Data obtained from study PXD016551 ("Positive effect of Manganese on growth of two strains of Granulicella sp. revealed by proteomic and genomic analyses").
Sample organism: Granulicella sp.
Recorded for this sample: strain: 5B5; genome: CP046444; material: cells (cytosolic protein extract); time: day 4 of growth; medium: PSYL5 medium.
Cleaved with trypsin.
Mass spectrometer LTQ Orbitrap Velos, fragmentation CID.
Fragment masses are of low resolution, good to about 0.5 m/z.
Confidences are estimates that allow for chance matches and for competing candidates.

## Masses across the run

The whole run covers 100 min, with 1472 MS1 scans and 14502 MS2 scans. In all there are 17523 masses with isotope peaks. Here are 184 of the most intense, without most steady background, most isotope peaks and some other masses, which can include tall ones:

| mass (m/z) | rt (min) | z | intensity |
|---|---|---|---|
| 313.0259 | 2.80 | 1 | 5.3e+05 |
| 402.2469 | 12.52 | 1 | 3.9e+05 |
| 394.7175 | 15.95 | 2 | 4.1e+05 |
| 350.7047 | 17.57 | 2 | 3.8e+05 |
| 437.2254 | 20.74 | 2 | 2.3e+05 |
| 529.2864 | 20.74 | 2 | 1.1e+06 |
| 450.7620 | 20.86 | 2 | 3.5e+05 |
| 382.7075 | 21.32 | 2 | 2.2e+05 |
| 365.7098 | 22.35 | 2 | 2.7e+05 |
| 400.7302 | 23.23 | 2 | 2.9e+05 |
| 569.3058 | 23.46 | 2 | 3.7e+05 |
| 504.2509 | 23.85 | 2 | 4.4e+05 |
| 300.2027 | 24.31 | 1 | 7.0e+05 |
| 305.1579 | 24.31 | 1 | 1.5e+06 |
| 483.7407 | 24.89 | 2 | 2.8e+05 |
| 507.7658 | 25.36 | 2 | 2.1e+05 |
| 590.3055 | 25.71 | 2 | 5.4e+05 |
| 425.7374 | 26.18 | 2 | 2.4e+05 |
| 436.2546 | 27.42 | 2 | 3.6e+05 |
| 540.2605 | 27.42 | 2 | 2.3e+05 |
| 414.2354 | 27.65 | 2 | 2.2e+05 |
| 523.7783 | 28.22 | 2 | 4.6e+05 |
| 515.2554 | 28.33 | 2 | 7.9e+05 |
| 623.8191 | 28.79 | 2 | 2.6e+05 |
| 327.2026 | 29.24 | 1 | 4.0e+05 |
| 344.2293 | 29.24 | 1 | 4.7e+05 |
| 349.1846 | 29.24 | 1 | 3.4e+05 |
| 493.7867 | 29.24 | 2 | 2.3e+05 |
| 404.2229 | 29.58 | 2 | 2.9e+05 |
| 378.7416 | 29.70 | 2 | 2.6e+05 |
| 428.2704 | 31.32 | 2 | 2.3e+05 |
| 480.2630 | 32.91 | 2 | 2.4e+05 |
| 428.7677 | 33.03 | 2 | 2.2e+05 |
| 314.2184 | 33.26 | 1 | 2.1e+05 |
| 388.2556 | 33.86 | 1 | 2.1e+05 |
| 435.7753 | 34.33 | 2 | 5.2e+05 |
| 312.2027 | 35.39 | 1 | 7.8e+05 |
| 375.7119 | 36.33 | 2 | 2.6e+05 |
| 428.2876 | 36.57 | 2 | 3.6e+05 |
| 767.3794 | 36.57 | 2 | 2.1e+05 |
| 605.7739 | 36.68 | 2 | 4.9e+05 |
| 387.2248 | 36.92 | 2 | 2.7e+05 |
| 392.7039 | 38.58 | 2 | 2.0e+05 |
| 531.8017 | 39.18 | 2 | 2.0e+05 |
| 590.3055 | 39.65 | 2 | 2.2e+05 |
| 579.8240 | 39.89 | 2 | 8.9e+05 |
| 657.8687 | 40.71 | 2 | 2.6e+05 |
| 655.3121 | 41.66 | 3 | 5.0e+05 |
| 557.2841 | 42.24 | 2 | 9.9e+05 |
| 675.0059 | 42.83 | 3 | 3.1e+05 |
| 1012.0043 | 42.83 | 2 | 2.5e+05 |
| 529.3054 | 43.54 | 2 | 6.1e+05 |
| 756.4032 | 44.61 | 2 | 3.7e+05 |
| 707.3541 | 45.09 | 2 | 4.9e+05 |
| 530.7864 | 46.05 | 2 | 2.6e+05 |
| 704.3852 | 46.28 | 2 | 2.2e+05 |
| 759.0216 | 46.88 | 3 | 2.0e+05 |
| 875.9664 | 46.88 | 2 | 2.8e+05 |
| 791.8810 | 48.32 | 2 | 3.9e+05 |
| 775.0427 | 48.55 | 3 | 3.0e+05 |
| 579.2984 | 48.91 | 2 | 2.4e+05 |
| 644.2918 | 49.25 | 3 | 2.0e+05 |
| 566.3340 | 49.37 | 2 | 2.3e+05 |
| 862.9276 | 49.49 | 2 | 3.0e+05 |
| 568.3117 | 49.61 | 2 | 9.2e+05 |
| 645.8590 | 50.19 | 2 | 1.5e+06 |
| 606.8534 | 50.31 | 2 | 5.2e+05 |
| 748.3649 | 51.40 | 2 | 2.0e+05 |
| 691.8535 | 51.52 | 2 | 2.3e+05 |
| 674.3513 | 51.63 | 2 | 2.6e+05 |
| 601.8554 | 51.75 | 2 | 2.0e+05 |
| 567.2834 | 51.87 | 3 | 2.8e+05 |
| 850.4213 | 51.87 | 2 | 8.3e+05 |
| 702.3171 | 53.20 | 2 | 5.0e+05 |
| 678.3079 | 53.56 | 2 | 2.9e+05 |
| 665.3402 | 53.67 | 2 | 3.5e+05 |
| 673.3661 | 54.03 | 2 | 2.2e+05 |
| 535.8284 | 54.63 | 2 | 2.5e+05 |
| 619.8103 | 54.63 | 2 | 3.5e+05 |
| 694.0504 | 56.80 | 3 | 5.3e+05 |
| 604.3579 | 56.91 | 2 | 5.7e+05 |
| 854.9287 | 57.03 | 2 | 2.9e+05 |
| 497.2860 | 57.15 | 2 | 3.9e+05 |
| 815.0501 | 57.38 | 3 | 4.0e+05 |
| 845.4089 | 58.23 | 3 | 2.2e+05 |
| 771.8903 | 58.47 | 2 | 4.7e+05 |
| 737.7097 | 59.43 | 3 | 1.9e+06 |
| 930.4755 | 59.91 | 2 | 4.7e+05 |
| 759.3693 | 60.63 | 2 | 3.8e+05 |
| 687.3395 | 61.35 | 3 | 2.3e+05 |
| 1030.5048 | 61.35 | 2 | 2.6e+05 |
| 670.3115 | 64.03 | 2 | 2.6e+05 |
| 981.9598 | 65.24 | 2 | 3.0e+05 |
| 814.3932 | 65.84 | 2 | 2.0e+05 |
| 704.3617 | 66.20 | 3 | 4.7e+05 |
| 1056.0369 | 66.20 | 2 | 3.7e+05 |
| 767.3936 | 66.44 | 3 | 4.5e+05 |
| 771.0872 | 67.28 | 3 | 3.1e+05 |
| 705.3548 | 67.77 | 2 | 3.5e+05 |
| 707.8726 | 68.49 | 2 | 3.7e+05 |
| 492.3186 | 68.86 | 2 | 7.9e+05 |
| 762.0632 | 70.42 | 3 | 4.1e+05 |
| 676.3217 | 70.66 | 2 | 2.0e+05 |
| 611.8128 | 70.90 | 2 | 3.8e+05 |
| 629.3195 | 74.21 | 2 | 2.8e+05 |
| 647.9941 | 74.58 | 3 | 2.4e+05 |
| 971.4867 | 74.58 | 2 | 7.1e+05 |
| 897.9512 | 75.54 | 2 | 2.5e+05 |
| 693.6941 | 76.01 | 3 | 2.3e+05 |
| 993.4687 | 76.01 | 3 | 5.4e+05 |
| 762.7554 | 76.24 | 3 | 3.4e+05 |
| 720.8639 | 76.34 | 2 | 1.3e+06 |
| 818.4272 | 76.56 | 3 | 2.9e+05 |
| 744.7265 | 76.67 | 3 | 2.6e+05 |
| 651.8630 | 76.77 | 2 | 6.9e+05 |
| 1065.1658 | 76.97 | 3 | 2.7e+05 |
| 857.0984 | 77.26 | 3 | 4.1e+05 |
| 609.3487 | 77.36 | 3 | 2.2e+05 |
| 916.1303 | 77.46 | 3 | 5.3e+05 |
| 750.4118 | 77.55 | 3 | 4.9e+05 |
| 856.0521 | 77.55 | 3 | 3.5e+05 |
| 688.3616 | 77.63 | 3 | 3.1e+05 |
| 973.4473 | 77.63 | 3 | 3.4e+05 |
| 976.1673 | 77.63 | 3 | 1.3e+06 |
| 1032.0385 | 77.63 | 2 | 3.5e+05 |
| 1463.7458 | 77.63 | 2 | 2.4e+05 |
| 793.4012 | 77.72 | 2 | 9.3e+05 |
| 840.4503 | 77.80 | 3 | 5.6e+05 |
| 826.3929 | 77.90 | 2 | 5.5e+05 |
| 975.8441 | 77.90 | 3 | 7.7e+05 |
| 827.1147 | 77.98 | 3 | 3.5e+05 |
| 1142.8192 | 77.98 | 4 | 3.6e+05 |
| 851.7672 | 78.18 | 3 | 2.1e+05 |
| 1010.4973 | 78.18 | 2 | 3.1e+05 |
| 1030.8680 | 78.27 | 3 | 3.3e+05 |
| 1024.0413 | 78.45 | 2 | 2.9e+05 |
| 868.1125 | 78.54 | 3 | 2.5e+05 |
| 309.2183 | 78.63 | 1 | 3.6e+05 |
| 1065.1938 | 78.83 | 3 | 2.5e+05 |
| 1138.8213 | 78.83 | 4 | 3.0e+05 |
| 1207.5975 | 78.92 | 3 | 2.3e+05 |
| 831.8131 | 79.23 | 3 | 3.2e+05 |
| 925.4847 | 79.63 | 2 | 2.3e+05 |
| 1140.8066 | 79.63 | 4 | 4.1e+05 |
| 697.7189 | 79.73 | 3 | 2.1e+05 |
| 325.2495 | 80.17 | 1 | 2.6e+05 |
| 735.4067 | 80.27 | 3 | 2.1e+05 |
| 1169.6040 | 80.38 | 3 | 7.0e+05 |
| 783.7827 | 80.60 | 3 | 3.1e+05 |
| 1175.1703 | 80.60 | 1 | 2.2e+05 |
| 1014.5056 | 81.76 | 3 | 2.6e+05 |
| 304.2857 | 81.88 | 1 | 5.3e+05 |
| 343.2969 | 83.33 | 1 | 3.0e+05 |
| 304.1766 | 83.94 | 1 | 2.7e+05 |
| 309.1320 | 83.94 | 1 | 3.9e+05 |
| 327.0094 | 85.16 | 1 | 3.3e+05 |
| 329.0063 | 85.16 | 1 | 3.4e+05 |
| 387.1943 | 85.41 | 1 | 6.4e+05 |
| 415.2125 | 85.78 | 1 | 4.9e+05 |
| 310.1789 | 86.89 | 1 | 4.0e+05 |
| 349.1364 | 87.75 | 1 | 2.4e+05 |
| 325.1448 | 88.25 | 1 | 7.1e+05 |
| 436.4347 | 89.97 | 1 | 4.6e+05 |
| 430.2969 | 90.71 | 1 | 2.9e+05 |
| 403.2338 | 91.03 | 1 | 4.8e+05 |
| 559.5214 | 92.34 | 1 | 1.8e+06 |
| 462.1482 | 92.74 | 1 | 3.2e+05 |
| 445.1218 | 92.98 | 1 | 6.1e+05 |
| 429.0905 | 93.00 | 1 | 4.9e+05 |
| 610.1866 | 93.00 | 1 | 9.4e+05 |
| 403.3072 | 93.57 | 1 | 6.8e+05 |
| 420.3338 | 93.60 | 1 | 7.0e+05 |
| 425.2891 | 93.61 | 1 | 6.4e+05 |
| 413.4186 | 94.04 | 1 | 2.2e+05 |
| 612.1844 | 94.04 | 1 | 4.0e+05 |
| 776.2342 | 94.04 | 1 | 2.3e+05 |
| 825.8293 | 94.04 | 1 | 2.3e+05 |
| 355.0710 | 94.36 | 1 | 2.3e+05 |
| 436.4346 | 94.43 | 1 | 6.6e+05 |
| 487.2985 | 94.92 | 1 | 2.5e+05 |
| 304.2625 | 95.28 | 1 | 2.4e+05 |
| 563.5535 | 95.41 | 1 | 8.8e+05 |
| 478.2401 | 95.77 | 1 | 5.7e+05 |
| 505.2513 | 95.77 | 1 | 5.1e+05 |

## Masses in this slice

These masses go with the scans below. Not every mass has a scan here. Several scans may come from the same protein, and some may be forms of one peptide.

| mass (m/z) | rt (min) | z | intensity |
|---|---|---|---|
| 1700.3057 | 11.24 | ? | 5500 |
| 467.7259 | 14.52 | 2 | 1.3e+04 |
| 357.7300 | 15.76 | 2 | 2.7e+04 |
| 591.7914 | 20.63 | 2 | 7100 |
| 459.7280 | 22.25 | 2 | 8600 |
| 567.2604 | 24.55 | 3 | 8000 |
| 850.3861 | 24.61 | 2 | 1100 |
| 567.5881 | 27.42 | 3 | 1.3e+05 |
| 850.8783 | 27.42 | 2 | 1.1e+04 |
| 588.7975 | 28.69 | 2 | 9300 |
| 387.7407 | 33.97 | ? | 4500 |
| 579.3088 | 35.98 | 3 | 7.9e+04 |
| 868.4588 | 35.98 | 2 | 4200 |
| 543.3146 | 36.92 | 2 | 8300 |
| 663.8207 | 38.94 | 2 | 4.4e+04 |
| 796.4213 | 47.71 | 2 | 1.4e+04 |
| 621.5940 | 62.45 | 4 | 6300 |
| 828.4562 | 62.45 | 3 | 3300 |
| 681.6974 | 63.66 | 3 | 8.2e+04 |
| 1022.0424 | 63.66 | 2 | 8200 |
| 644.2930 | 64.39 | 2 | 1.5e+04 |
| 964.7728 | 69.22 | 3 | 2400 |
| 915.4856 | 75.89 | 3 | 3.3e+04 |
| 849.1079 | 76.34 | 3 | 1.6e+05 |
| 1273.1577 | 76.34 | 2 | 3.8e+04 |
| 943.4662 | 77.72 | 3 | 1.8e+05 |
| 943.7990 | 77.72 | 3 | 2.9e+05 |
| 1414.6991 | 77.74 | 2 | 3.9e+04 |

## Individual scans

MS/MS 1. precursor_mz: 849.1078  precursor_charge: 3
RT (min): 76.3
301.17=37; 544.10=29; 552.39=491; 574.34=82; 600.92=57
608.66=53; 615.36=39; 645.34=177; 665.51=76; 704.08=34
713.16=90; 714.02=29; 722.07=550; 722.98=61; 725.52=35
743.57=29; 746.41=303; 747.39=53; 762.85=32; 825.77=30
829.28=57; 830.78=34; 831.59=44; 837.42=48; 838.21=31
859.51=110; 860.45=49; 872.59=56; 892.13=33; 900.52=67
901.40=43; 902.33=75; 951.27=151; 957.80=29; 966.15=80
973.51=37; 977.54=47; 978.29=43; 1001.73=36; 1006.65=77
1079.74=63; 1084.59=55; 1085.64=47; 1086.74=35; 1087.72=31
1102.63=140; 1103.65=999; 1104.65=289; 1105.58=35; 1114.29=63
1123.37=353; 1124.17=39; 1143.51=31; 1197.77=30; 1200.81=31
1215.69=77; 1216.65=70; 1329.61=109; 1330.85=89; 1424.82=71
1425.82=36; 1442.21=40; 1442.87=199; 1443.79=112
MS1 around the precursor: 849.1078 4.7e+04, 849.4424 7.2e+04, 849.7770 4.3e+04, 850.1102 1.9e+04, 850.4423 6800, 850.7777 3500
What it could be:
#1 IELSTAQESE(+14.02)INLPFITADASGPK [medium, 65%]
#2 IELSTAQE(+14.02)SEINLPFITADASGPK [very low, 15%]
Protein: Chaperone protein DnaK (dnaK, A0A7W7ZFR0, Granulicella aggregans)
Peak annotations, taking the likeliest candidate: y3 (301.17) | y11(2+) (552.39) | y6 (574.34) | b6 (615.36) | y7 (645.34) | b12(2+) (665.51) | b13-H2O(2+) (713.16) | b13(2+) (722.07) | b7-H2O (725.52) | b7 (743.57) | y8 (746.41) | y8 iso1 (747.39) | y16(2+) (837.42) | y9 (859.51) | y9 iso1 (860.45) | b8 (872.59) | b16(2+) (900.52) | b17(2+) (951.27) | y18(2+) (966.15) | b18-H2O(2+) (977.54) | y19(2+) (1001.73) | y10 (1006.65) | b20(2+) (1079.74) | b10-H2O (1084.59) | b10 (1102.63) | y11 (1103.65) | y11 iso1 (1104.65) | b21(2+) (1123.37) | b11 (1215.69) | b12 (1329.61) | b13-H2O (1424.82) | b13 (1442.87)

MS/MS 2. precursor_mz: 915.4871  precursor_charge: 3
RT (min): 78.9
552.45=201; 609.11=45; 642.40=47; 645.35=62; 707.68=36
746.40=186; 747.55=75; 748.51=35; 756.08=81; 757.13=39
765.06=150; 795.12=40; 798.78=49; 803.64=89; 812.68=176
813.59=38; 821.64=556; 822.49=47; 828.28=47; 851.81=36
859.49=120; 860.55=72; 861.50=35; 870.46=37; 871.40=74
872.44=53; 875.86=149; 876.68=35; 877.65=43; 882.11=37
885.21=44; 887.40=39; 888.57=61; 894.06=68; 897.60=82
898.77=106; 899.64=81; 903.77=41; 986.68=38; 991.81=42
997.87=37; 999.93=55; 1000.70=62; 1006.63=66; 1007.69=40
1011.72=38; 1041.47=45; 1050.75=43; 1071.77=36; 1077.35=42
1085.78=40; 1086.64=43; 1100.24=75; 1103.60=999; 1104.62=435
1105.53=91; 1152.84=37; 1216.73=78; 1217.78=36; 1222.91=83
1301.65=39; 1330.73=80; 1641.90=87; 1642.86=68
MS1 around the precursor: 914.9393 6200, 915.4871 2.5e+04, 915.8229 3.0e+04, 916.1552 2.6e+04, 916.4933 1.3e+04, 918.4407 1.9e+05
What it could be: not identified

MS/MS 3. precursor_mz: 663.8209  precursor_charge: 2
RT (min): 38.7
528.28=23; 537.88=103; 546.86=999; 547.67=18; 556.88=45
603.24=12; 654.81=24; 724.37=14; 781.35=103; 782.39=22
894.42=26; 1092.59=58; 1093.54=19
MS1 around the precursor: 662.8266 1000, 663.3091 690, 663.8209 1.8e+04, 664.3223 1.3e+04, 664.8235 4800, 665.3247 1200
What it could be: unidentified

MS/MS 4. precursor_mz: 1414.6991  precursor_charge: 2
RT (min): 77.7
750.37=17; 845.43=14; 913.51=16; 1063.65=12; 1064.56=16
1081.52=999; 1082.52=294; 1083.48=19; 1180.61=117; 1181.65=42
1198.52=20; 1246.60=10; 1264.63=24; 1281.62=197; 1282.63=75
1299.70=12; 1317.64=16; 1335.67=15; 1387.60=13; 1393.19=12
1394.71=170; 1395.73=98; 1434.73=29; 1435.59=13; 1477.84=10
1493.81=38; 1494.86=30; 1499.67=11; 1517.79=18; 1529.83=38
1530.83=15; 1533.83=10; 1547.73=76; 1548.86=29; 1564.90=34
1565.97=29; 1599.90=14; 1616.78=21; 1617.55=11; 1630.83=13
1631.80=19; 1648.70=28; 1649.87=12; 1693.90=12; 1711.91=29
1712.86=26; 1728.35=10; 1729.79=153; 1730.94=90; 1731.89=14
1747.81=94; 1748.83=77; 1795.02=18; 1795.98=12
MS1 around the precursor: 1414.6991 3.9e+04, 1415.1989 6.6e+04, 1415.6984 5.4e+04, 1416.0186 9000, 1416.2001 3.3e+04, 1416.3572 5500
What it could be:
#1 AAEDYLGQSVTEAVITVPAYFNDAQR [fairly high, 90%]
Protein: Chaperone protein DnaK (dnaK, A0A7W7ZFR0, Granulicella aggregans)
Peak annotations: y6 (750.37) | y9 (1081.52) | y9 iso1 (1082.52) | y10 (1180.61) | y10 iso1 (1181.65) | y11 (1281.62) | y11 iso1 (1282.63) | y12 (1394.71) | y12 iso1 (1395.73) | b14 (1434.73) | b14 iso1 (1435.59) | y13 (1493.81) | y13 iso1 (1494.86) | b15-H2O (1529.83) | b15 (1547.73) | b15 iso1 (1548.86) | y14 (1564.90) | y14 iso1 (1565.97) | b16 (1648.70) | b16 iso1 (1649.87) | b17-H2O (1729.79) | b17-H2O iso1 (1730.94) | b17 (1747.81) | b17 iso1 (1748.83)

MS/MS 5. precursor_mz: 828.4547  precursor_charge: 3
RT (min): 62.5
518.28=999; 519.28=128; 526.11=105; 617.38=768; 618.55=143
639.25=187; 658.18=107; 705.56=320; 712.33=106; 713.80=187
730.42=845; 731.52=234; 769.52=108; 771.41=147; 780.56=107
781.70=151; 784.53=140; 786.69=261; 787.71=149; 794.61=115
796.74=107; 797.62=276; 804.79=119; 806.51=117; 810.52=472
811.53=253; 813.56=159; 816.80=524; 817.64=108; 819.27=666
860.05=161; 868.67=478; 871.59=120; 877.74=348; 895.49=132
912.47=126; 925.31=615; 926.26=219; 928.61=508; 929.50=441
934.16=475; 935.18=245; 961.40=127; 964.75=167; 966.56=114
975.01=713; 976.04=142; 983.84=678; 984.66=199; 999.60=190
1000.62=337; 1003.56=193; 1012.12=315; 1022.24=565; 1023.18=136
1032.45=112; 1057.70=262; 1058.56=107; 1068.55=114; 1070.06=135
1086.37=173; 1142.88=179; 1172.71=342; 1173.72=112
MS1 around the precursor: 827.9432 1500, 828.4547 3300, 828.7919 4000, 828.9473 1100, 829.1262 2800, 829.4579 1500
What it could be:
#1 QALKDAGIDASKIDEVVLVGGQTR [high, 99%]
Protein: Chaperone protein DnaK (dnaK, A0A7W7ZFR0, Granulicella aggregans)
Peak annotations: y5 (518.28) | y5 iso1 (519.28) | y6 (617.38) | y6 iso1 (618.55) | y7 (730.42) | y7 iso1 (731.52) | a8 or b15-H2O(2+) (769.52) | y15(2+) (786.69) | b17-H2O(2+) (868.67) | b17(2+) (877.74) | b9-NH3 (895.49) | b9 (912.47) | y9 (928.61) | b18(2+) (934.16) | y19(2+) (964.75) | b10-NH3 (966.56) | b19(2+) (983.84) | b20(2+) (1012.12) | y20(2+) (1022.24) | y10 (1057.70) | y10 iso1 (1058.56) | y21(2+) (1086.37) | y22(2+) (1142.88) | y11 (1172.71) | y11 iso1 (1173.72)

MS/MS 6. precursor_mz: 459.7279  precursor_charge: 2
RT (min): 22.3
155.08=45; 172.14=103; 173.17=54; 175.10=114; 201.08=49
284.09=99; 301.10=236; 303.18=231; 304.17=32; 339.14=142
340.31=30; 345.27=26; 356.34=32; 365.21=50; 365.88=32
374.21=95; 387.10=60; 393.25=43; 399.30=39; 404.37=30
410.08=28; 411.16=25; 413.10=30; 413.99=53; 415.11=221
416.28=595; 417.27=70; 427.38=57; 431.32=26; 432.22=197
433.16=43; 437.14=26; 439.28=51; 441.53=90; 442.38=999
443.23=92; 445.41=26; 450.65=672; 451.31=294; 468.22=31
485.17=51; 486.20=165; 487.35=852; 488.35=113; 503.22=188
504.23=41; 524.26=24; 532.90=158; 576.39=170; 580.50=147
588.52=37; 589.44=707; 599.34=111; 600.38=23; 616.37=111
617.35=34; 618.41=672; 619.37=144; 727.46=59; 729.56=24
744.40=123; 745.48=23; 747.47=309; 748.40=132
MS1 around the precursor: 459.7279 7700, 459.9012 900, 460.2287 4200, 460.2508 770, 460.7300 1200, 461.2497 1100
What it could be:
#1 GNEMALQR [high, 99%]
Protein: Chaperone protein DnaK (dnaK, A0A7W7ZFR0, Granulicella aggregans)
Peak annotations: b2-NH3 (155.08) | b2 (172.14) | y1 (175.10) | b3-NH3 (284.09) | b3 (301.10) | y2 (303.18) | y6(2+) (374.21) | y3-NH3 (399.30) | b4-NH3 (415.11) | y3 (416.28) | y3 iso1 (417.27) | b4 (432.22) | b4 iso1 (433.16) | parent-H2O(2+) (450.65) | b5-H2O (485.17) | b5-NH3 (486.20) | y4 (487.35) | y4 iso1 (488.35) | b5 (503.22) | b5 iso1 (504.23) | b6-NH3 (599.34) | b6 (616.37) | b6 iso1 (617.35) | y5 (618.41) | y5 iso1 (619.37) | b7 (744.40) | b7 iso1 (745.48) | y6 (747.47) | y6 iso1 (748.40)

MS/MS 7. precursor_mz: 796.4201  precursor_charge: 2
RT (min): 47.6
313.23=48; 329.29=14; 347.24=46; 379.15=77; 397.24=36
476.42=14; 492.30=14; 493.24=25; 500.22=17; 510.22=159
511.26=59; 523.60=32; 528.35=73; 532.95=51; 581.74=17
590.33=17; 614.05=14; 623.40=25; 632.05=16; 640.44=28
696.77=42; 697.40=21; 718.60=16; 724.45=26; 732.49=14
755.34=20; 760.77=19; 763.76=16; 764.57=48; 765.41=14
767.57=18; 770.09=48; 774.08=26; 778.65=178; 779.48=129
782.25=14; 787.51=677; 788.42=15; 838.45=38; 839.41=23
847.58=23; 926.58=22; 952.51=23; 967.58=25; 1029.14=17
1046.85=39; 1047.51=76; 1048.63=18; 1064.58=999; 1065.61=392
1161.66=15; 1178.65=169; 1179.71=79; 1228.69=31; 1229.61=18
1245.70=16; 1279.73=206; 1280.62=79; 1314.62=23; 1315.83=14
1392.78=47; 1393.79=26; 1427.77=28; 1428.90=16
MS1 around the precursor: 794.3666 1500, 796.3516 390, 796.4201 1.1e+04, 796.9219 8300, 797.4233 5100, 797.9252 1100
What it could be: no confident match

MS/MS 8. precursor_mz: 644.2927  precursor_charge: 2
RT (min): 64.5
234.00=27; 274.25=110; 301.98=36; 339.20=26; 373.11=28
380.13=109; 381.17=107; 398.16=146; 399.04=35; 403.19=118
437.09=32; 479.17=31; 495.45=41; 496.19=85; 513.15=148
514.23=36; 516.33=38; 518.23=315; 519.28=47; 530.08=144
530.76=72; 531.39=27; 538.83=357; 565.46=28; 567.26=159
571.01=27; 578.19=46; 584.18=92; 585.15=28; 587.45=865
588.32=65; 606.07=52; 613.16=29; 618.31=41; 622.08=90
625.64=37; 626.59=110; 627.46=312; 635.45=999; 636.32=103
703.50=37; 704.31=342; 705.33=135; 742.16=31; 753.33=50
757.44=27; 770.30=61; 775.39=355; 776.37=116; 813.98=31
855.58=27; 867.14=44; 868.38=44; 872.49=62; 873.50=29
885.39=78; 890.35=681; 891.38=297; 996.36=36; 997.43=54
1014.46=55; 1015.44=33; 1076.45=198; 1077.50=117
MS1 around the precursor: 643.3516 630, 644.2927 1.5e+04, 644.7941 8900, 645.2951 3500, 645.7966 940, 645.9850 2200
What it could be:
#1 NPWDAWDEVR [high, 99%]
Protein: Dissimilatory sulfite reductase (GRAN_4053, A0A4Q0SZJ8, Granulicella sibirica)
Peak annotations: y2 (274.25) | b3-H2O (380.13) | b3 (398.16) | b3 iso1 (399.04) | y3 (403.19) | b4-NH3 (496.19) | b4 (513.15) | b4 iso1 (514.23) | y4 (518.23) | y4 iso1 (519.28) | y8(2+) (538.83) | b5-NH3 (567.26) | b5 (584.18) | b5 iso1 (585.15) | y9(2+) (587.45) | parent-H2O(2+) (635.45) | y5 (704.31) | y5 iso1 (705.33) | b6-NH3 (753.33) | b6 (770.30) | y6 (775.39) | y6 iso1 (776.37) | b7-NH3 (868.38) | b7 (885.39) | y7 (890.35) | y7 iso1 (891.38) | b8-H2O (996.36) | b8-NH3 (997.43) | b8 (1014.46) | b8 iso1 (1015.44) | y8 (1076.45) | y8 iso1 (1077.50)

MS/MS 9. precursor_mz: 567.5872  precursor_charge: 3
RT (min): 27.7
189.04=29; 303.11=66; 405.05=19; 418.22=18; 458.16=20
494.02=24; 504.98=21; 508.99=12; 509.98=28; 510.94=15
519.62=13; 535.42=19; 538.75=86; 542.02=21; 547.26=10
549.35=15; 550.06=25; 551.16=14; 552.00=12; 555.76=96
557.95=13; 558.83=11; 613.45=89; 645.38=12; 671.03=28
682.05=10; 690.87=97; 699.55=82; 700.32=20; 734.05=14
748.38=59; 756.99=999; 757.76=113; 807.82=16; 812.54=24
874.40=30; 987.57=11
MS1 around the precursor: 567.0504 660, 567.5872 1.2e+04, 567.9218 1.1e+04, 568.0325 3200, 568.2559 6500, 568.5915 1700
What it could be:
#1 STN(+0.98)GDTHLGGDNLDQR [fairly high, 95%]
Protein: Chaperone protein DnaK (dnaK, A0A7W7ZFR0, Granulicella aggregans)
Peak annotations: b2 (189.04) | y2 (303.11) | b5-H2O (458.16) | y14(3+) (504.98) | y15(3+) (538.75) | y11(2+) (613.45) | y12(2+) (671.03) | b14-H2O(2+) or y13-NH3(2+) (690.87) | y13(2+) (699.55) | y14(2+) (756.99) | y8 (874.40)

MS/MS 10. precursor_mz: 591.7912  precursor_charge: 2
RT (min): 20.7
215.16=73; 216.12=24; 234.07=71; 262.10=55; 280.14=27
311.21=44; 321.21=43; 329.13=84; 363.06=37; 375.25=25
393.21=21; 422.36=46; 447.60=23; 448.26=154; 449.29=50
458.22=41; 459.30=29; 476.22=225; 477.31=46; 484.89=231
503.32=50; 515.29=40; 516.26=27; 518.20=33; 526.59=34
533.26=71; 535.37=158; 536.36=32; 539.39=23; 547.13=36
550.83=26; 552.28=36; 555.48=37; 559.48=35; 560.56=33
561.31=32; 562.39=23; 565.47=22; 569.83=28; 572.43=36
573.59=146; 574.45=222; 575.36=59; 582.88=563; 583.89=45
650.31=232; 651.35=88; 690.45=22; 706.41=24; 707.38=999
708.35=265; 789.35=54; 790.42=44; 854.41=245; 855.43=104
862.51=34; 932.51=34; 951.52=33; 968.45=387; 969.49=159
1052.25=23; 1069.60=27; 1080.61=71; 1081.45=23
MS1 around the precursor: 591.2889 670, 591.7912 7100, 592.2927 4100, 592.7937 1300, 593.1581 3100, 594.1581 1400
What it could be:
#1 ITNFGGGNTSSK [high, 99%]
Protein: Rhamnose utilization protein RhaD (Predicted bifunctional aldolase and dehydrogenase)/NAD(P)-dependent dehydrogenase (Short-subunit alcohol dehydrogenase family) (HDF16_003978, A0A7W8E6H7, Granulicella aggregans)
Peak annotations: b2 (215.16) | y2 (234.07) | b3-H2O (311.21) | y3 (321.21) | b3 (329.13) | y4 (422.36) | a4 (448.26) | b4-H2O (458.22) | b4 (476.22) | b4 iso1 (477.31) | y10(2+) (484.89) | b5-H2O (515.29) | b5 (533.26) | y11(2+) (535.37) | parent-H2O(2+) (582.88) | y7 (650.31) | y7 iso1 (651.35) | y8 (707.38) | y8 iso1 (708.35) | y9 (854.41) | y9 iso1 (855.43) | b9 (862.51) | b10-NH3 (932.51) | y10-NH3 (951.52) | y10 (968.45) | y10 iso1 (969.49) | y11 (1069.60)

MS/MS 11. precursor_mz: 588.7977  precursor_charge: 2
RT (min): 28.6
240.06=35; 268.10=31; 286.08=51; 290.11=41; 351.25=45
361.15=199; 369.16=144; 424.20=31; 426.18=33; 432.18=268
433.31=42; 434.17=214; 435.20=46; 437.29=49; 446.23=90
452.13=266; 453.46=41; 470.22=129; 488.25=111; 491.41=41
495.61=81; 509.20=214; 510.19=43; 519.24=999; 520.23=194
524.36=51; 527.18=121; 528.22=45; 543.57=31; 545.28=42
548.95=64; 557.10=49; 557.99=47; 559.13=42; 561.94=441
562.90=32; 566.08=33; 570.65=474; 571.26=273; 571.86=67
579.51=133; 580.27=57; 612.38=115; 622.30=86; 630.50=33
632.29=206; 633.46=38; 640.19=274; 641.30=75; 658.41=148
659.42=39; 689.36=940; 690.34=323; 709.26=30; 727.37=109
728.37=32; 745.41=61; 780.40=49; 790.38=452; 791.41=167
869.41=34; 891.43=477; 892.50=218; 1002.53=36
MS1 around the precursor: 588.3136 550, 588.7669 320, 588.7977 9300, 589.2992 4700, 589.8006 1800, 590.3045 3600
What it could be:
#1 EGVTTGISAADR [high, 99%]
Protein: 3,4-dihydroxy-2-butanone 4-phosphate synthase (ribB, A0A4Q0T115, Granulicella sibirica)
Peak annotations: b3-H2O (268.10) | b3 (286.08) | y2 (290.11) | y3 (361.15) | b4-H2O (369.16) | y4 (432.18) | y4 iso1 (433.31) | y9(2+) (446.23) | b5-H2O (470.22) | b5 (488.25) | y5 (519.24) | y5 iso1 (520.23) | y11(2+) (524.36) | b6-H2O (527.18) | b6-H2O iso1 (528.22) | b6 (545.28) | y6 (632.29) | y6 iso1 (633.46) | b7 (658.41) | b7 iso1 (659.42) | y7 (689.36) | y7 iso1 (690.34) | b8-H2O (727.37) | b8-H2O iso1 (728.37) | b8 (745.41) | y8 (790.38) | y8 iso1 (791.41) | b10-H2O (869.41) | y9 (891.43) | y9 iso1 (892.50) | b11 (1002.53)

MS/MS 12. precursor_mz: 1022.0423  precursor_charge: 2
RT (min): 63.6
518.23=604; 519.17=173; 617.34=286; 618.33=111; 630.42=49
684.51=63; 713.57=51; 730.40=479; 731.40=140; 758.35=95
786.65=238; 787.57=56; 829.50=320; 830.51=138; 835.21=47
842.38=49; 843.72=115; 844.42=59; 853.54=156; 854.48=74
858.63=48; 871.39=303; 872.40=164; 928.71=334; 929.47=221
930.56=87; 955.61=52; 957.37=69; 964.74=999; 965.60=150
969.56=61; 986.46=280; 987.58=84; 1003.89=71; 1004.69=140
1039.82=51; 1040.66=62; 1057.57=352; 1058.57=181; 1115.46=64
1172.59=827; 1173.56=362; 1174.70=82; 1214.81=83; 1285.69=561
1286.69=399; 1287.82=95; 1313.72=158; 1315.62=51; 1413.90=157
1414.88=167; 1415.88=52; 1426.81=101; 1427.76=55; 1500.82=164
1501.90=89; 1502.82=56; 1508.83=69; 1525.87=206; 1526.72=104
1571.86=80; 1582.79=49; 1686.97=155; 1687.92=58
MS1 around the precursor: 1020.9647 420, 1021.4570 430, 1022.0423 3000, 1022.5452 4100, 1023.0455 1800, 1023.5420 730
Relative to scan 5, this peptide measures about 440.27 Da lighter. Recurring here: that scan's y5, y6, y7, y10, y11, y15(2+) and y19(2+).
What it could be:
#1 DAGIDASKIDEVVLVGGQTR [high, 99%]
Protein: Chaperone protein DnaK (dnaK, A0A7W7ZFR0, Granulicella aggregans)
Peak annotations: y5 (518.23) | y5 iso1 (519.17) | y6 (617.34) | y6 iso1 (618.33) | b7 (630.42) | y7 (730.40) | y7 iso1 (731.40) | b8 (758.35) | y15(2+) (786.65) | y8 (829.50) | y8 iso1 (830.51) | y16(2+) (844.42) | b9-H2O (853.54) | b9 (871.39) | b9 iso1 (872.40) | y9 or y18(2+) (928.71) | y19-H2O(2+) (955.61) | y19(2+) (964.74) | b10-NH3 (969.56) | b10 (986.46) | b10 iso1 (987.58) | y10-NH3 (1040.66) | y10 (1057.57) | y10 iso1 (1058.57) | b11 (1115.46) | y11 (1172.59) | y11 iso1 (1173.56) | y12 (1285.69) | y12 iso1 (1286.69) | b13 (1313.72) | y13 (1413.90) | y13 iso1 (1414.88) | b14 (1426.81) | b14 iso1 (1427.76) | y14 (1500.82) | y14 iso1 (1501.90) | b15-NH3 (1508.83) | b15 (1525.87) | b15 iso1 (1526.72) | y15 (1571.86) | b16 (1582.79) | y16 (1686.97) | y16 iso1 (1687.92)

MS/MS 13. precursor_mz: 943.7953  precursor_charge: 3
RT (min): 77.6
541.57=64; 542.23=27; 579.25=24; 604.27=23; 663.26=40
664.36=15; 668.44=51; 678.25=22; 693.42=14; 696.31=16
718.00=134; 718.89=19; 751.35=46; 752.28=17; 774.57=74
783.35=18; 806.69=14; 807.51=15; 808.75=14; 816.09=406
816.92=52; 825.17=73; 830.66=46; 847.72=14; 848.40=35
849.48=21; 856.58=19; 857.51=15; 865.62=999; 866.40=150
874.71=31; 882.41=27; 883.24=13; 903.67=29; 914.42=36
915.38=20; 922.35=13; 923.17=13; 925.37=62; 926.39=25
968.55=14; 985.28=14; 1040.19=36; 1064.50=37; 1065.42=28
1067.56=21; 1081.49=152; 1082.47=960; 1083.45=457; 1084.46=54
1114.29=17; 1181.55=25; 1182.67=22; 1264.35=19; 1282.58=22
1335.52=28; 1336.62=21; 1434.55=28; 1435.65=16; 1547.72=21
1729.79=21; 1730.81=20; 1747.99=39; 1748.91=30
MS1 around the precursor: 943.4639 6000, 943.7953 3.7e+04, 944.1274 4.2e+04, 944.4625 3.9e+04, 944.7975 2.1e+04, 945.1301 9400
Compared with scan 4, this peptide measures about 0.98 Da heavier. Recurring here: scan 4's b14, b15 and b17.
What it could be:
#1 AAEDYLGQSVTEAVITVPAYFN(+0.98)DAQR [medium, 70%]
#2 AAEDYLGQSVTEAVITVPAYFNDAQ(+0.98)R [very low, 25%]
Protein: Chaperone protein DnaK (dnaK, A0A7W7ZFR0, Granulicella aggregans)
Peak annotations, taking the likeliest candidate: y5 (604.27) | b6 (663.26) | b6 iso1 (664.36) | b13(2+) (668.44) | b14(2+) (718.00) | y6 (751.35) | y6 iso1 (752.28) | b16-H2O(2+) (816.09) | b8 (848.40) | b8 iso1 (849.48) | b17-H2O(2+) (865.62) | y7 (914.42) | y7 iso1 (915.38) | b20(2+) (1040.19) | y9-H2O (1064.50) | y9-H2O iso1 (1065.42) | y9 (1082.47) | y9 iso1 (1083.45) | y10 (1181.55) | y10 iso1 (1182.67) | y11 (1282.58) | b14 (1434.55) | b14 iso1 (1435.65) | b15 (1547.72) | b17-H2O (1729.79) | b17 (1747.99) | b17 iso1 (1748.91)

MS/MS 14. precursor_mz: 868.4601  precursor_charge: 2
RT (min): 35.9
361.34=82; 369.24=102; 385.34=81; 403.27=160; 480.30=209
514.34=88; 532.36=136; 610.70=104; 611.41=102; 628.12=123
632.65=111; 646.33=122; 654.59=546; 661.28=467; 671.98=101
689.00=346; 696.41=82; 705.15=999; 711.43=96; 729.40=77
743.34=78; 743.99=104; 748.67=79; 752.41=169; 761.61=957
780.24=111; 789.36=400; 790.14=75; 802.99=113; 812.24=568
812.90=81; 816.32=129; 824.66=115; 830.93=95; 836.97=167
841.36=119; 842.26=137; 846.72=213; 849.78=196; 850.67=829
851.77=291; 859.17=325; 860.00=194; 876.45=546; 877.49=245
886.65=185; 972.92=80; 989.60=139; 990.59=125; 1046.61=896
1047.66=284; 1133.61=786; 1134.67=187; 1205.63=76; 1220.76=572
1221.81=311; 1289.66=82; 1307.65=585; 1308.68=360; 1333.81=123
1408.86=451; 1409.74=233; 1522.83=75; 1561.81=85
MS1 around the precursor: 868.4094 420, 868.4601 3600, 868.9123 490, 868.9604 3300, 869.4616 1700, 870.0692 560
What it could be:
#1 ITITSSSGLSKEEVER [high, 99%]
Protein: a variant or close relative of Chaperone protein DnaK (dnaK, A0A7W7ZFR0, Granulicella aggregans)
Peak annotations: y3 (403.27) | y4-H2O (514.34) | y4 (532.36) | y12(2+) (654.59) | y5 (661.28) | y13(2+) (705.15) | b8-H2O (729.40) | y14(2+) (761.61) | y6 (789.36) | y15(2+) (812.24) | parent-H2O(2+) (859.17) | y7 (876.45) | y7 iso1 (877.49) | y8 (989.60) | y9 (1046.61) | y9 iso1 (1047.66) | y10 (1133.61) | y10 iso1 (1134.67) | y11 (1220.76) | y11 iso1 (1221.81) | y12-H2O (1289.66) | y12 (1307.65) | y12 iso1 (1308.68) | b13 (1333.81) | y13 (1408.86) | y13 iso1 (1409.74) | b15 (1561.81)

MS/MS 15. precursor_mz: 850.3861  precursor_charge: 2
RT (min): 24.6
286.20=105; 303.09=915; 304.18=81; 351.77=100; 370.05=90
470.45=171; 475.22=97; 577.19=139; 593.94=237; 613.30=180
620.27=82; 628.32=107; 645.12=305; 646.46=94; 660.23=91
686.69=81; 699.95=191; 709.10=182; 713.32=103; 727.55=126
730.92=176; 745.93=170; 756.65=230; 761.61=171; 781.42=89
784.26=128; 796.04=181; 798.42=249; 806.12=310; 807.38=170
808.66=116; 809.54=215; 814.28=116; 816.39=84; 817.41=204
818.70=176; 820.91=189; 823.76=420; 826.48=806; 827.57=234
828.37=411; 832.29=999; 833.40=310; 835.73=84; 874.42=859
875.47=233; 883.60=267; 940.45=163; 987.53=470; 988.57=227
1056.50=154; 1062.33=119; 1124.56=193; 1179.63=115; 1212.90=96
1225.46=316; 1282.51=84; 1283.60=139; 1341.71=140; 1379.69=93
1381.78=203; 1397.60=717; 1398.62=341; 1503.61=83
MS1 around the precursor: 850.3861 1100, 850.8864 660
Relative to scan 9, the neutral mass is about 0.98 Da lighter. Recurring here: that scan's y8, y11(2+) and y14(2+).
What it could be:
#1 STNGDTHLGGDNLDQR [high, 99%]
Protein: Chaperone protein DnaK (dnaK, A0A7W7ZFR0, Granulicella aggregans)
Peak annotations: b3-NH3 or y2-NH3 (286.20) | y2 or b3 (303.09) | b5 (475.22) | y11(2+) (613.30) | y5-NH3 (628.32) | y5 (645.12) | b7 (713.32) | y14(2+) (756.65) | y7 (817.41) | b8 (826.48) | b8 iso1 (827.57) | y8 (874.42) | y8 iso1 (875.47) | b9 (883.60) | b10 (940.45) | y9 (987.53) | y9 iso1 (988.57) | y10 (1124.56) | y11 (1225.46) | b13 (1282.51) | b14-H2O or y13-H2O (1379.69) | y13 or b14 (1397.60)

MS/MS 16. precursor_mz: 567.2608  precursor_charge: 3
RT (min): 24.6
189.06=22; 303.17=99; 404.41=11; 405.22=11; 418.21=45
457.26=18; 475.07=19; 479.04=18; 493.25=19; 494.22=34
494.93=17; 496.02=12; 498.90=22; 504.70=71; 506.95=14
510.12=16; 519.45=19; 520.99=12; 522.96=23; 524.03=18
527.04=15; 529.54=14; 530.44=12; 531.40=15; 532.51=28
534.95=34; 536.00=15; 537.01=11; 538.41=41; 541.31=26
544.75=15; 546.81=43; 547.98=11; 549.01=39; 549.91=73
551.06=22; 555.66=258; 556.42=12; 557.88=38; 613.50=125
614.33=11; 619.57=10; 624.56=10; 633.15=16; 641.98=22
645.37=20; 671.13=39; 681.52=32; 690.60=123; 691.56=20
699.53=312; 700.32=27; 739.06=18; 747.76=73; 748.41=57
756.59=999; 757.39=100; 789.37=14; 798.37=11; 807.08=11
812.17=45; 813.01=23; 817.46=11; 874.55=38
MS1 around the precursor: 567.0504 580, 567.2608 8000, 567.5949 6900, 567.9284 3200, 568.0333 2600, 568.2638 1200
The same neutral mass as scan 15, at another charge and at about the same time. Recurring here: scan 15's y8, y11(2+) and y14(2+).
What it could be:
#1 STNGDTHLGGDNLDQR [high, 99%]
Protein: Chaperone protein DnaK (dnaK, A0A7W7ZFR0, Granulicella aggregans)
Peak annotations: b2 (189.06) | y2 or b3 (303.17) | y3 (418.21) | y9(2+) (494.22) | y11(2+) (613.50) | b13(2+) (641.98) | y12(2+) (671.13) | b14-H2O(2+) or y13-H2O(2+) (690.60) | y13(2+) or b14(2+) (699.53) | y14(2+) (756.59) | y8 (874.55)

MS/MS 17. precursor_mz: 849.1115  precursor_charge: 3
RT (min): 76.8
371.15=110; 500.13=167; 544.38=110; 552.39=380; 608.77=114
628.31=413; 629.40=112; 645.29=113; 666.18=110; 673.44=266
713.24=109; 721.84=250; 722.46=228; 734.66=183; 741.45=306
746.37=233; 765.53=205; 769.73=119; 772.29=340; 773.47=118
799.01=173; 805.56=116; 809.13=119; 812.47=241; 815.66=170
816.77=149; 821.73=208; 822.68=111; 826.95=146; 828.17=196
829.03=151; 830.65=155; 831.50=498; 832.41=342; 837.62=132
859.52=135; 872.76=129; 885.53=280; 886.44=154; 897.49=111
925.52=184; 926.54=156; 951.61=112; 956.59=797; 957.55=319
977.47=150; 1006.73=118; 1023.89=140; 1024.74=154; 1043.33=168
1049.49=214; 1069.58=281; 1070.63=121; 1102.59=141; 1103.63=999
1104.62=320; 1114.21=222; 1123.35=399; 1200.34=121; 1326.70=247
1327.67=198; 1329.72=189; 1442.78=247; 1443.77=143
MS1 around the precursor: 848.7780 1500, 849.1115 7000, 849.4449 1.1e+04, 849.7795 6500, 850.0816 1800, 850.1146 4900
What it could be:
#1 IE(+14.02)LSTAQESEINLPFITADASGPK [very low, 20%]
#2 IELSTAQE(+14.02)SEINLPFITADASGPK [very low, 10%]
Protein: Chaperone protein DnaK (dnaK, A0A7W7ZFR0, Granulicella aggregans), if the peptide is right
Peak annotations, taking the likeliest candidate: y4-NH3 (371.15) | y11(2+) (552.39) | y7-NH3 (628.31) | y7 (645.29) | y13(2+) (666.18) | b13(2+) (721.84) | y8 (746.37) | y16(2+) (830.65) | y9 (859.52) | b9-NH3 (956.59) | b9-NH3 iso1 (957.55) | y10 (1006.73) | b10 (1102.59) | y11 (1103.63) | y11 iso1 (1104.62) | b21-H2O(2+) (1114.21) | b21(2+) (1123.35) | b23(2+) (1200.34) | b12 (1329.72) | b13 (1442.78)

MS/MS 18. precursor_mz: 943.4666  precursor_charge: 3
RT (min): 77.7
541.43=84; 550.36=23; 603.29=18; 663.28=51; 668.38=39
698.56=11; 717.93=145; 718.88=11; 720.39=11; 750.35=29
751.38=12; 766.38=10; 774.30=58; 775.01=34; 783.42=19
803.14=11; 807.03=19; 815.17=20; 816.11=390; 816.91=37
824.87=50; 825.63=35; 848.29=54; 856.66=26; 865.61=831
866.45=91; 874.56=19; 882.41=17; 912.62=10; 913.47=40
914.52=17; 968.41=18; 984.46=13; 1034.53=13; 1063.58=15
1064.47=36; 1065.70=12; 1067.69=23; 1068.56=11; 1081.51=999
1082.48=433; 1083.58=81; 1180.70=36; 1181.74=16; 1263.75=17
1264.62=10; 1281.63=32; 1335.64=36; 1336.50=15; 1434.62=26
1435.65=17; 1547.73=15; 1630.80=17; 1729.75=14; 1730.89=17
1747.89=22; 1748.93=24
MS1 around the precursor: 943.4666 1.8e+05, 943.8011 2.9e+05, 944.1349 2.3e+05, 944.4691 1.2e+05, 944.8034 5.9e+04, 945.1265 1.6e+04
Same neutral mass as scan 4, in a different charge state and at about the same time. The peaks in common include that scan's b14, b15, b17, y6, y9, y10 and y11.
What it could be:
#1 AAEDYLGQSVTEAVITVPAYFNDAQR [high, 99%]
Protein: Chaperone protein DnaK (dnaK, A0A7W7ZFR0, Granulicella aggregans)
Peak annotations: y9(2+) (541.43) | b5 (550.36) | b6 (663.28) | b13(2+) (668.38) | b14(2+) (717.93) | y6 (750.35) | y6 iso1 (751.38) | b16-H2O(2+) (816.11) | b16(2+) (824.87) | b8 (848.29) | b17-H2O(2+) (865.61) | y7 (913.47) | y7 iso1 (914.52) | y9-NH3 (1064.47) | y9 (1081.51) | y9 iso1 (1082.48) | y10 (1180.70) | y10 iso1 (1181.74) | y11 (1281.63) | b13 (1335.64) | b13 iso1 (1336.50) | b14 (1434.62) | b14 iso1 (1435.65) | b15 (1547.73) | b17 (1747.89) | b17 iso1 (1748.93)

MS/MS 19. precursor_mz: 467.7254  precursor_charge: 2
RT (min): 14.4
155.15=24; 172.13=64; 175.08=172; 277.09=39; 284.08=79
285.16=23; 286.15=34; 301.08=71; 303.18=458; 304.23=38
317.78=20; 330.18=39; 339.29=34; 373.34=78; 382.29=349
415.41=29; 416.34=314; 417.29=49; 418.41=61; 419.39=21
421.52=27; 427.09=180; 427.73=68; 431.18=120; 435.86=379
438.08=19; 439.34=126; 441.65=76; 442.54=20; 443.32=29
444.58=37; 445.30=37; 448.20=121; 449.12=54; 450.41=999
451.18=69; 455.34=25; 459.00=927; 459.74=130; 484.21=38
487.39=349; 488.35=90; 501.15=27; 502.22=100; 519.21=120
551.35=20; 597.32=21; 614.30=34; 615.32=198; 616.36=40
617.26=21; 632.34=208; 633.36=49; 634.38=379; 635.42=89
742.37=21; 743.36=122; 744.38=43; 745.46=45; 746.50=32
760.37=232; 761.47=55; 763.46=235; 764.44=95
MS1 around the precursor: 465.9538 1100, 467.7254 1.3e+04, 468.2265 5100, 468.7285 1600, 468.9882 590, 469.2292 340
Compared with scan 6, this peptide measures about 16.00 Da heavier. Shared peaks include scan 6's b2, b3, y1, y2, y3 and y4. Shifted by that mass: scan 6's b4 to 448.20, b5 to 519.21, b6 to 632.34, b7 to 760.37, y5 to 634.38.
What it could be:
#1 GNEM(+15.99)ALQR [high, 99%]
Protein: Chaperone protein DnaK (dnaK, A0A7W7ZFR0, Granulicella aggregans)
Peak annotations: b2-NH3 (155.15) | b2 (172.13) | y1 (175.08) | b3-NH3 (284.08) | y2-NH3 (286.15) | b3 (301.08) | y2 (303.18) | y6(2+) (382.29) | y3 (416.34) | y3 iso1 (417.29) | b4-NH3 (431.18) | y7(2+) (439.34) | b4 (448.20) | parent-H2O(2+) (459.00) | y4 (487.39) | y4 iso1 (488.35) | b5-H2O (501.15) | b5-NH3 (502.22) | b5 (519.21) | b6-H2O (614.30) | b6-NH3 (615.32) | b6 (632.34) | b6 iso1 (633.36) | y5 (634.38) | y5 iso1 (635.42) | b7-H2O (742.37) | b7-NH3 (743.36) | b7-NH3 iso1 (744.38) | y6-H2O (745.46) | b7 (760.37) | b7 iso1 (761.47) | y6 (763.46) | y6 iso1 (764.44)

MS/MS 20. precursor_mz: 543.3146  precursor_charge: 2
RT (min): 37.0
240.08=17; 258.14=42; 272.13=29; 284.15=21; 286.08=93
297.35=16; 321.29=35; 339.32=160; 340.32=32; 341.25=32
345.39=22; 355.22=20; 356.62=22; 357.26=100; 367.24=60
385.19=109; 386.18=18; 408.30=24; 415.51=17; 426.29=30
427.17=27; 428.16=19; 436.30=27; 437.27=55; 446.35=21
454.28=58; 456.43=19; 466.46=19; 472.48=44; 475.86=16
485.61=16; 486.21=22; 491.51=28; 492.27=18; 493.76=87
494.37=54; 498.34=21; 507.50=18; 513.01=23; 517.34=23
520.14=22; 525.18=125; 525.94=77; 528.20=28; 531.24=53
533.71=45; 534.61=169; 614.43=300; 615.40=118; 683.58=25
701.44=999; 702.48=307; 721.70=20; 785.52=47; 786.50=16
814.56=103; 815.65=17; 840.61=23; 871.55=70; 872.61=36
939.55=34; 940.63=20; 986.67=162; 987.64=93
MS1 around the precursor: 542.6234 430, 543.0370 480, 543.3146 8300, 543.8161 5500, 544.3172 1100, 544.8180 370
What it could be:
#1 VN(+0.98)GISPATVVK [high, 99%]
Protein: Rhamnose utilization protein RhaD (Predicted bifunctional aldolase and dehydrogenase)/NAD(P)-dependent dehydrogenase (Short-subunit alcohol dehydrogenase family) (HDF16_003978, A0A7W8E6H7, Granulicella aggregans)
Peak annotations: b3 (272.13) | y3 (345.39) | a4 (357.26) | b4-H2O (367.24) | b4 (385.19) | b4 iso1 (386.18) | y9(2+) (436.30) | y4 (446.35) | b5-H2O (454.28) | y10(2+) (493.76) | y5 (517.34) | parent-H2O(2+) (534.61) | y6 (614.43) | y6 iso1 (615.40) | y7 (701.44) | y7 iso1 (702.48) | y8 (814.56) | y8 iso1 (815.65) | b9 (840.61) | y9 (871.55) | y9 iso1 (872.61) | b10 (939.55) | b10 iso1 (940.63) | y10 (986.67) | y10 iso1 (987.64)

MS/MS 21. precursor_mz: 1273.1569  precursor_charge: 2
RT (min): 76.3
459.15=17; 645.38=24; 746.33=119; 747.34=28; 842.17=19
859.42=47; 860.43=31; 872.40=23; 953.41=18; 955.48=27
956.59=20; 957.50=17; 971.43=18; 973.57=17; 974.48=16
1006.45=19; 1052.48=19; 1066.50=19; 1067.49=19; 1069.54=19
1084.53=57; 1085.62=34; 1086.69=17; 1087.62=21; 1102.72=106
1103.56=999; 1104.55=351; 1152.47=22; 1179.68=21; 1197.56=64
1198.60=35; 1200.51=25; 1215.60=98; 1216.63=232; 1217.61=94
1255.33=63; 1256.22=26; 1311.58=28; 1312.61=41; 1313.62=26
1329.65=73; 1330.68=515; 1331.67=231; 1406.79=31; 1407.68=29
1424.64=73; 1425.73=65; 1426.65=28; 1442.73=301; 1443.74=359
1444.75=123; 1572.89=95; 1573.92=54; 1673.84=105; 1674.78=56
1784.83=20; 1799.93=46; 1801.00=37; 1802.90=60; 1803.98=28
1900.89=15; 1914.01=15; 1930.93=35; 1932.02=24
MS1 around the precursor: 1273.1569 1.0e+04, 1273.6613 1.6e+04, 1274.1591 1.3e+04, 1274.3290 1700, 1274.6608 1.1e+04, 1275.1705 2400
What it could be: not identified

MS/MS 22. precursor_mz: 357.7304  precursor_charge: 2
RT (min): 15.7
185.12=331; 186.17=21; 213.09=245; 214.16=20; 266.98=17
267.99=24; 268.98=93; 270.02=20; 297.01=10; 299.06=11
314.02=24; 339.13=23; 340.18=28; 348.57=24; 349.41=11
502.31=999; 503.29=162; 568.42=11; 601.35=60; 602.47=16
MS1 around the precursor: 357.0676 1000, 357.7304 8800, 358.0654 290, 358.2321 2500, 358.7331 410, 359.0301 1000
What it could be:
#1 LVGQVAK [medium, 75%]
Protein: Chaperone protein DnaK (dnaK, A0A7W7ZFR0, Granulicella aggregans), if the peptide is right
Peak annotations: a2 (185.12) | b2 (213.09) | y5 (502.31) | y5 iso1 (503.29) | b6 (568.42) | y6 (601.35) | y6 iso1 (602.47)

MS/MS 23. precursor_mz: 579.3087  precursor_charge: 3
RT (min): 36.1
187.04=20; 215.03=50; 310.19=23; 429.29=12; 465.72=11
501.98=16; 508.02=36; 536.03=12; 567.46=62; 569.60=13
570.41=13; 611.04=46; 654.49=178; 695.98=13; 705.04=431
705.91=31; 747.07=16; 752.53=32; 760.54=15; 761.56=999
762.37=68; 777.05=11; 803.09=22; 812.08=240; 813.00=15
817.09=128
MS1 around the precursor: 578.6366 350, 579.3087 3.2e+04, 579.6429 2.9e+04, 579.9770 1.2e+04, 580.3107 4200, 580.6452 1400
The same neutral mass as scan 14, at another charge and at about the same time. The peaks in common include scan 14's y12(2+), y13(2+), y14(2+) and y15(2+).
What it could be:
#1 ITITSSSGLSKEEVER [fairly high, 90%]
Protein: a variant or close relative of Chaperone protein DnaK (dnaK, A0A7W7ZFR0, Granulicella aggregans)
Peak annotations: a2 (187.04) | b2 (215.03) | b3-H2O (310.19) | y14(3+) (508.02) | y10(2+) (567.46) | y11(2+) (611.04) | y12(2+) (654.49) | y13(2+) (705.04) | y14-H2O(2+) (752.53) | y14(2+) (761.56) | y15(2+) (812.08)

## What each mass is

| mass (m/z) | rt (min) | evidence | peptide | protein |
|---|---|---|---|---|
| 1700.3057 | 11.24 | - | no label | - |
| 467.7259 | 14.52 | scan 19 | GNEM(+15.99)ALQR | dnaK |
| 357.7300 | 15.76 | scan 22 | LVGQVAK (uncertain) | dnaK, if the peptide is right |
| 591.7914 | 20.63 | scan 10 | ITNFGGGNTSSK | Rhamnose utilization protein RhaD (Predicted bifunctional aldolase and dehydrogenase)/NAD(P)-dependent dehydrogenase (Short-subunit alcohol dehydrogenase family) (A0A7W8E6H7) |
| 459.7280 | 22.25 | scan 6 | GNEMALQR | dnaK |
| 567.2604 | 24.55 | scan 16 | STNGDTHLGGDNLDQR | dnaK |
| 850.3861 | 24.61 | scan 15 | STNGDTHLGGDNLDQR | dnaK |
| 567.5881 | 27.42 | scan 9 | STN(+0.98)GDTHLGGDNLDQR | dnaK |
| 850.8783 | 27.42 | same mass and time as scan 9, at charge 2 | STN(+0.98)GDTHLGGDNLDQR | dnaK |
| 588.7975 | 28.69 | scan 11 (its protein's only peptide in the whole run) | EGVTTGISAADR | ribB (rests on one peptide) |
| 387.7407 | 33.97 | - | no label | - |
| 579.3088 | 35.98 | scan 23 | ITITSSSGLSKEEVER | a variant or close relative of dnaK |
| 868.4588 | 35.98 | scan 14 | ITITSSSGLSKEEVER | a variant or close relative of dnaK |
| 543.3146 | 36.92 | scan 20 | VN(+0.98)GISPATVVK | Rhamnose utilization protein RhaD (Predicted bifunctional aldolase and dehydrogenase)/NAD(P)-dependent dehydrogenase (Short-subunit alcohol dehydrogenase family) (A0A7W8E6H7) |
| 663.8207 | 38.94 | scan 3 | no label | - |
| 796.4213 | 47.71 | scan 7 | no label | - |
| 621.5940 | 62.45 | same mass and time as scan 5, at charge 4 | QALKDAGIDASKIDEVVLVGGQTR | dnaK |
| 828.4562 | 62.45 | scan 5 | QALKDAGIDASKIDEVVLVGGQTR | dnaK |
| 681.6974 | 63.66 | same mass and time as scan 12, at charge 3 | DAGIDASKIDEVVLVGGQTR | dnaK |
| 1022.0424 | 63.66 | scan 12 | DAGIDASKIDEVVLVGGQTR | dnaK |
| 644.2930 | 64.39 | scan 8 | NPWDAWDEVR | Dissimilatory sulfite reductase (A0A4Q0SZJ8) |
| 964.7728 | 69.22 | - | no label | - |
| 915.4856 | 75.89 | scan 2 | no label | - |
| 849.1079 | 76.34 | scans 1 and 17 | IELSTAQESE(+14.02)INLPFITADASGPK (site uncertain) | dnaK |
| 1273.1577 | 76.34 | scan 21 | no label | - |
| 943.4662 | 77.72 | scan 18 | AAEDYLGQSVTEAVITVPAYFNDAQR | dnaK |
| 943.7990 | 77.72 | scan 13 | AAEDYLGQSVTEAVITVPAYFN(+0.98)DAQR (site uncertain) | dnaK |
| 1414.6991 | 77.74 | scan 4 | AAEDYLGQSVTEAVITVPAYFNDAQR | dnaK |

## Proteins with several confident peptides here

- Scans 1, 4, 5, 6, 9, 12, 13, 14, 15, 16, 18, 19 and 23: 7 peptides of Chaperone protein DnaK (dnaK, A0A7W7ZFR0, Granulicella aggregans) or of its close relatives. Scans 17 and 22 may belong here too.
- Scans 10 and 20: 2 peptides of Rhamnose utilization protein RhaD (Predicted bifunctional aldolase and dehydrogenase)/NAD(P)-dependent dehydrogenase (Short-subunit alcohol dehydrogenase family) (HDF16_003978, A0A7W8E6H7, Granulicella aggregans). These scans cover residues 42-53 and 641-651 of its 736 residues.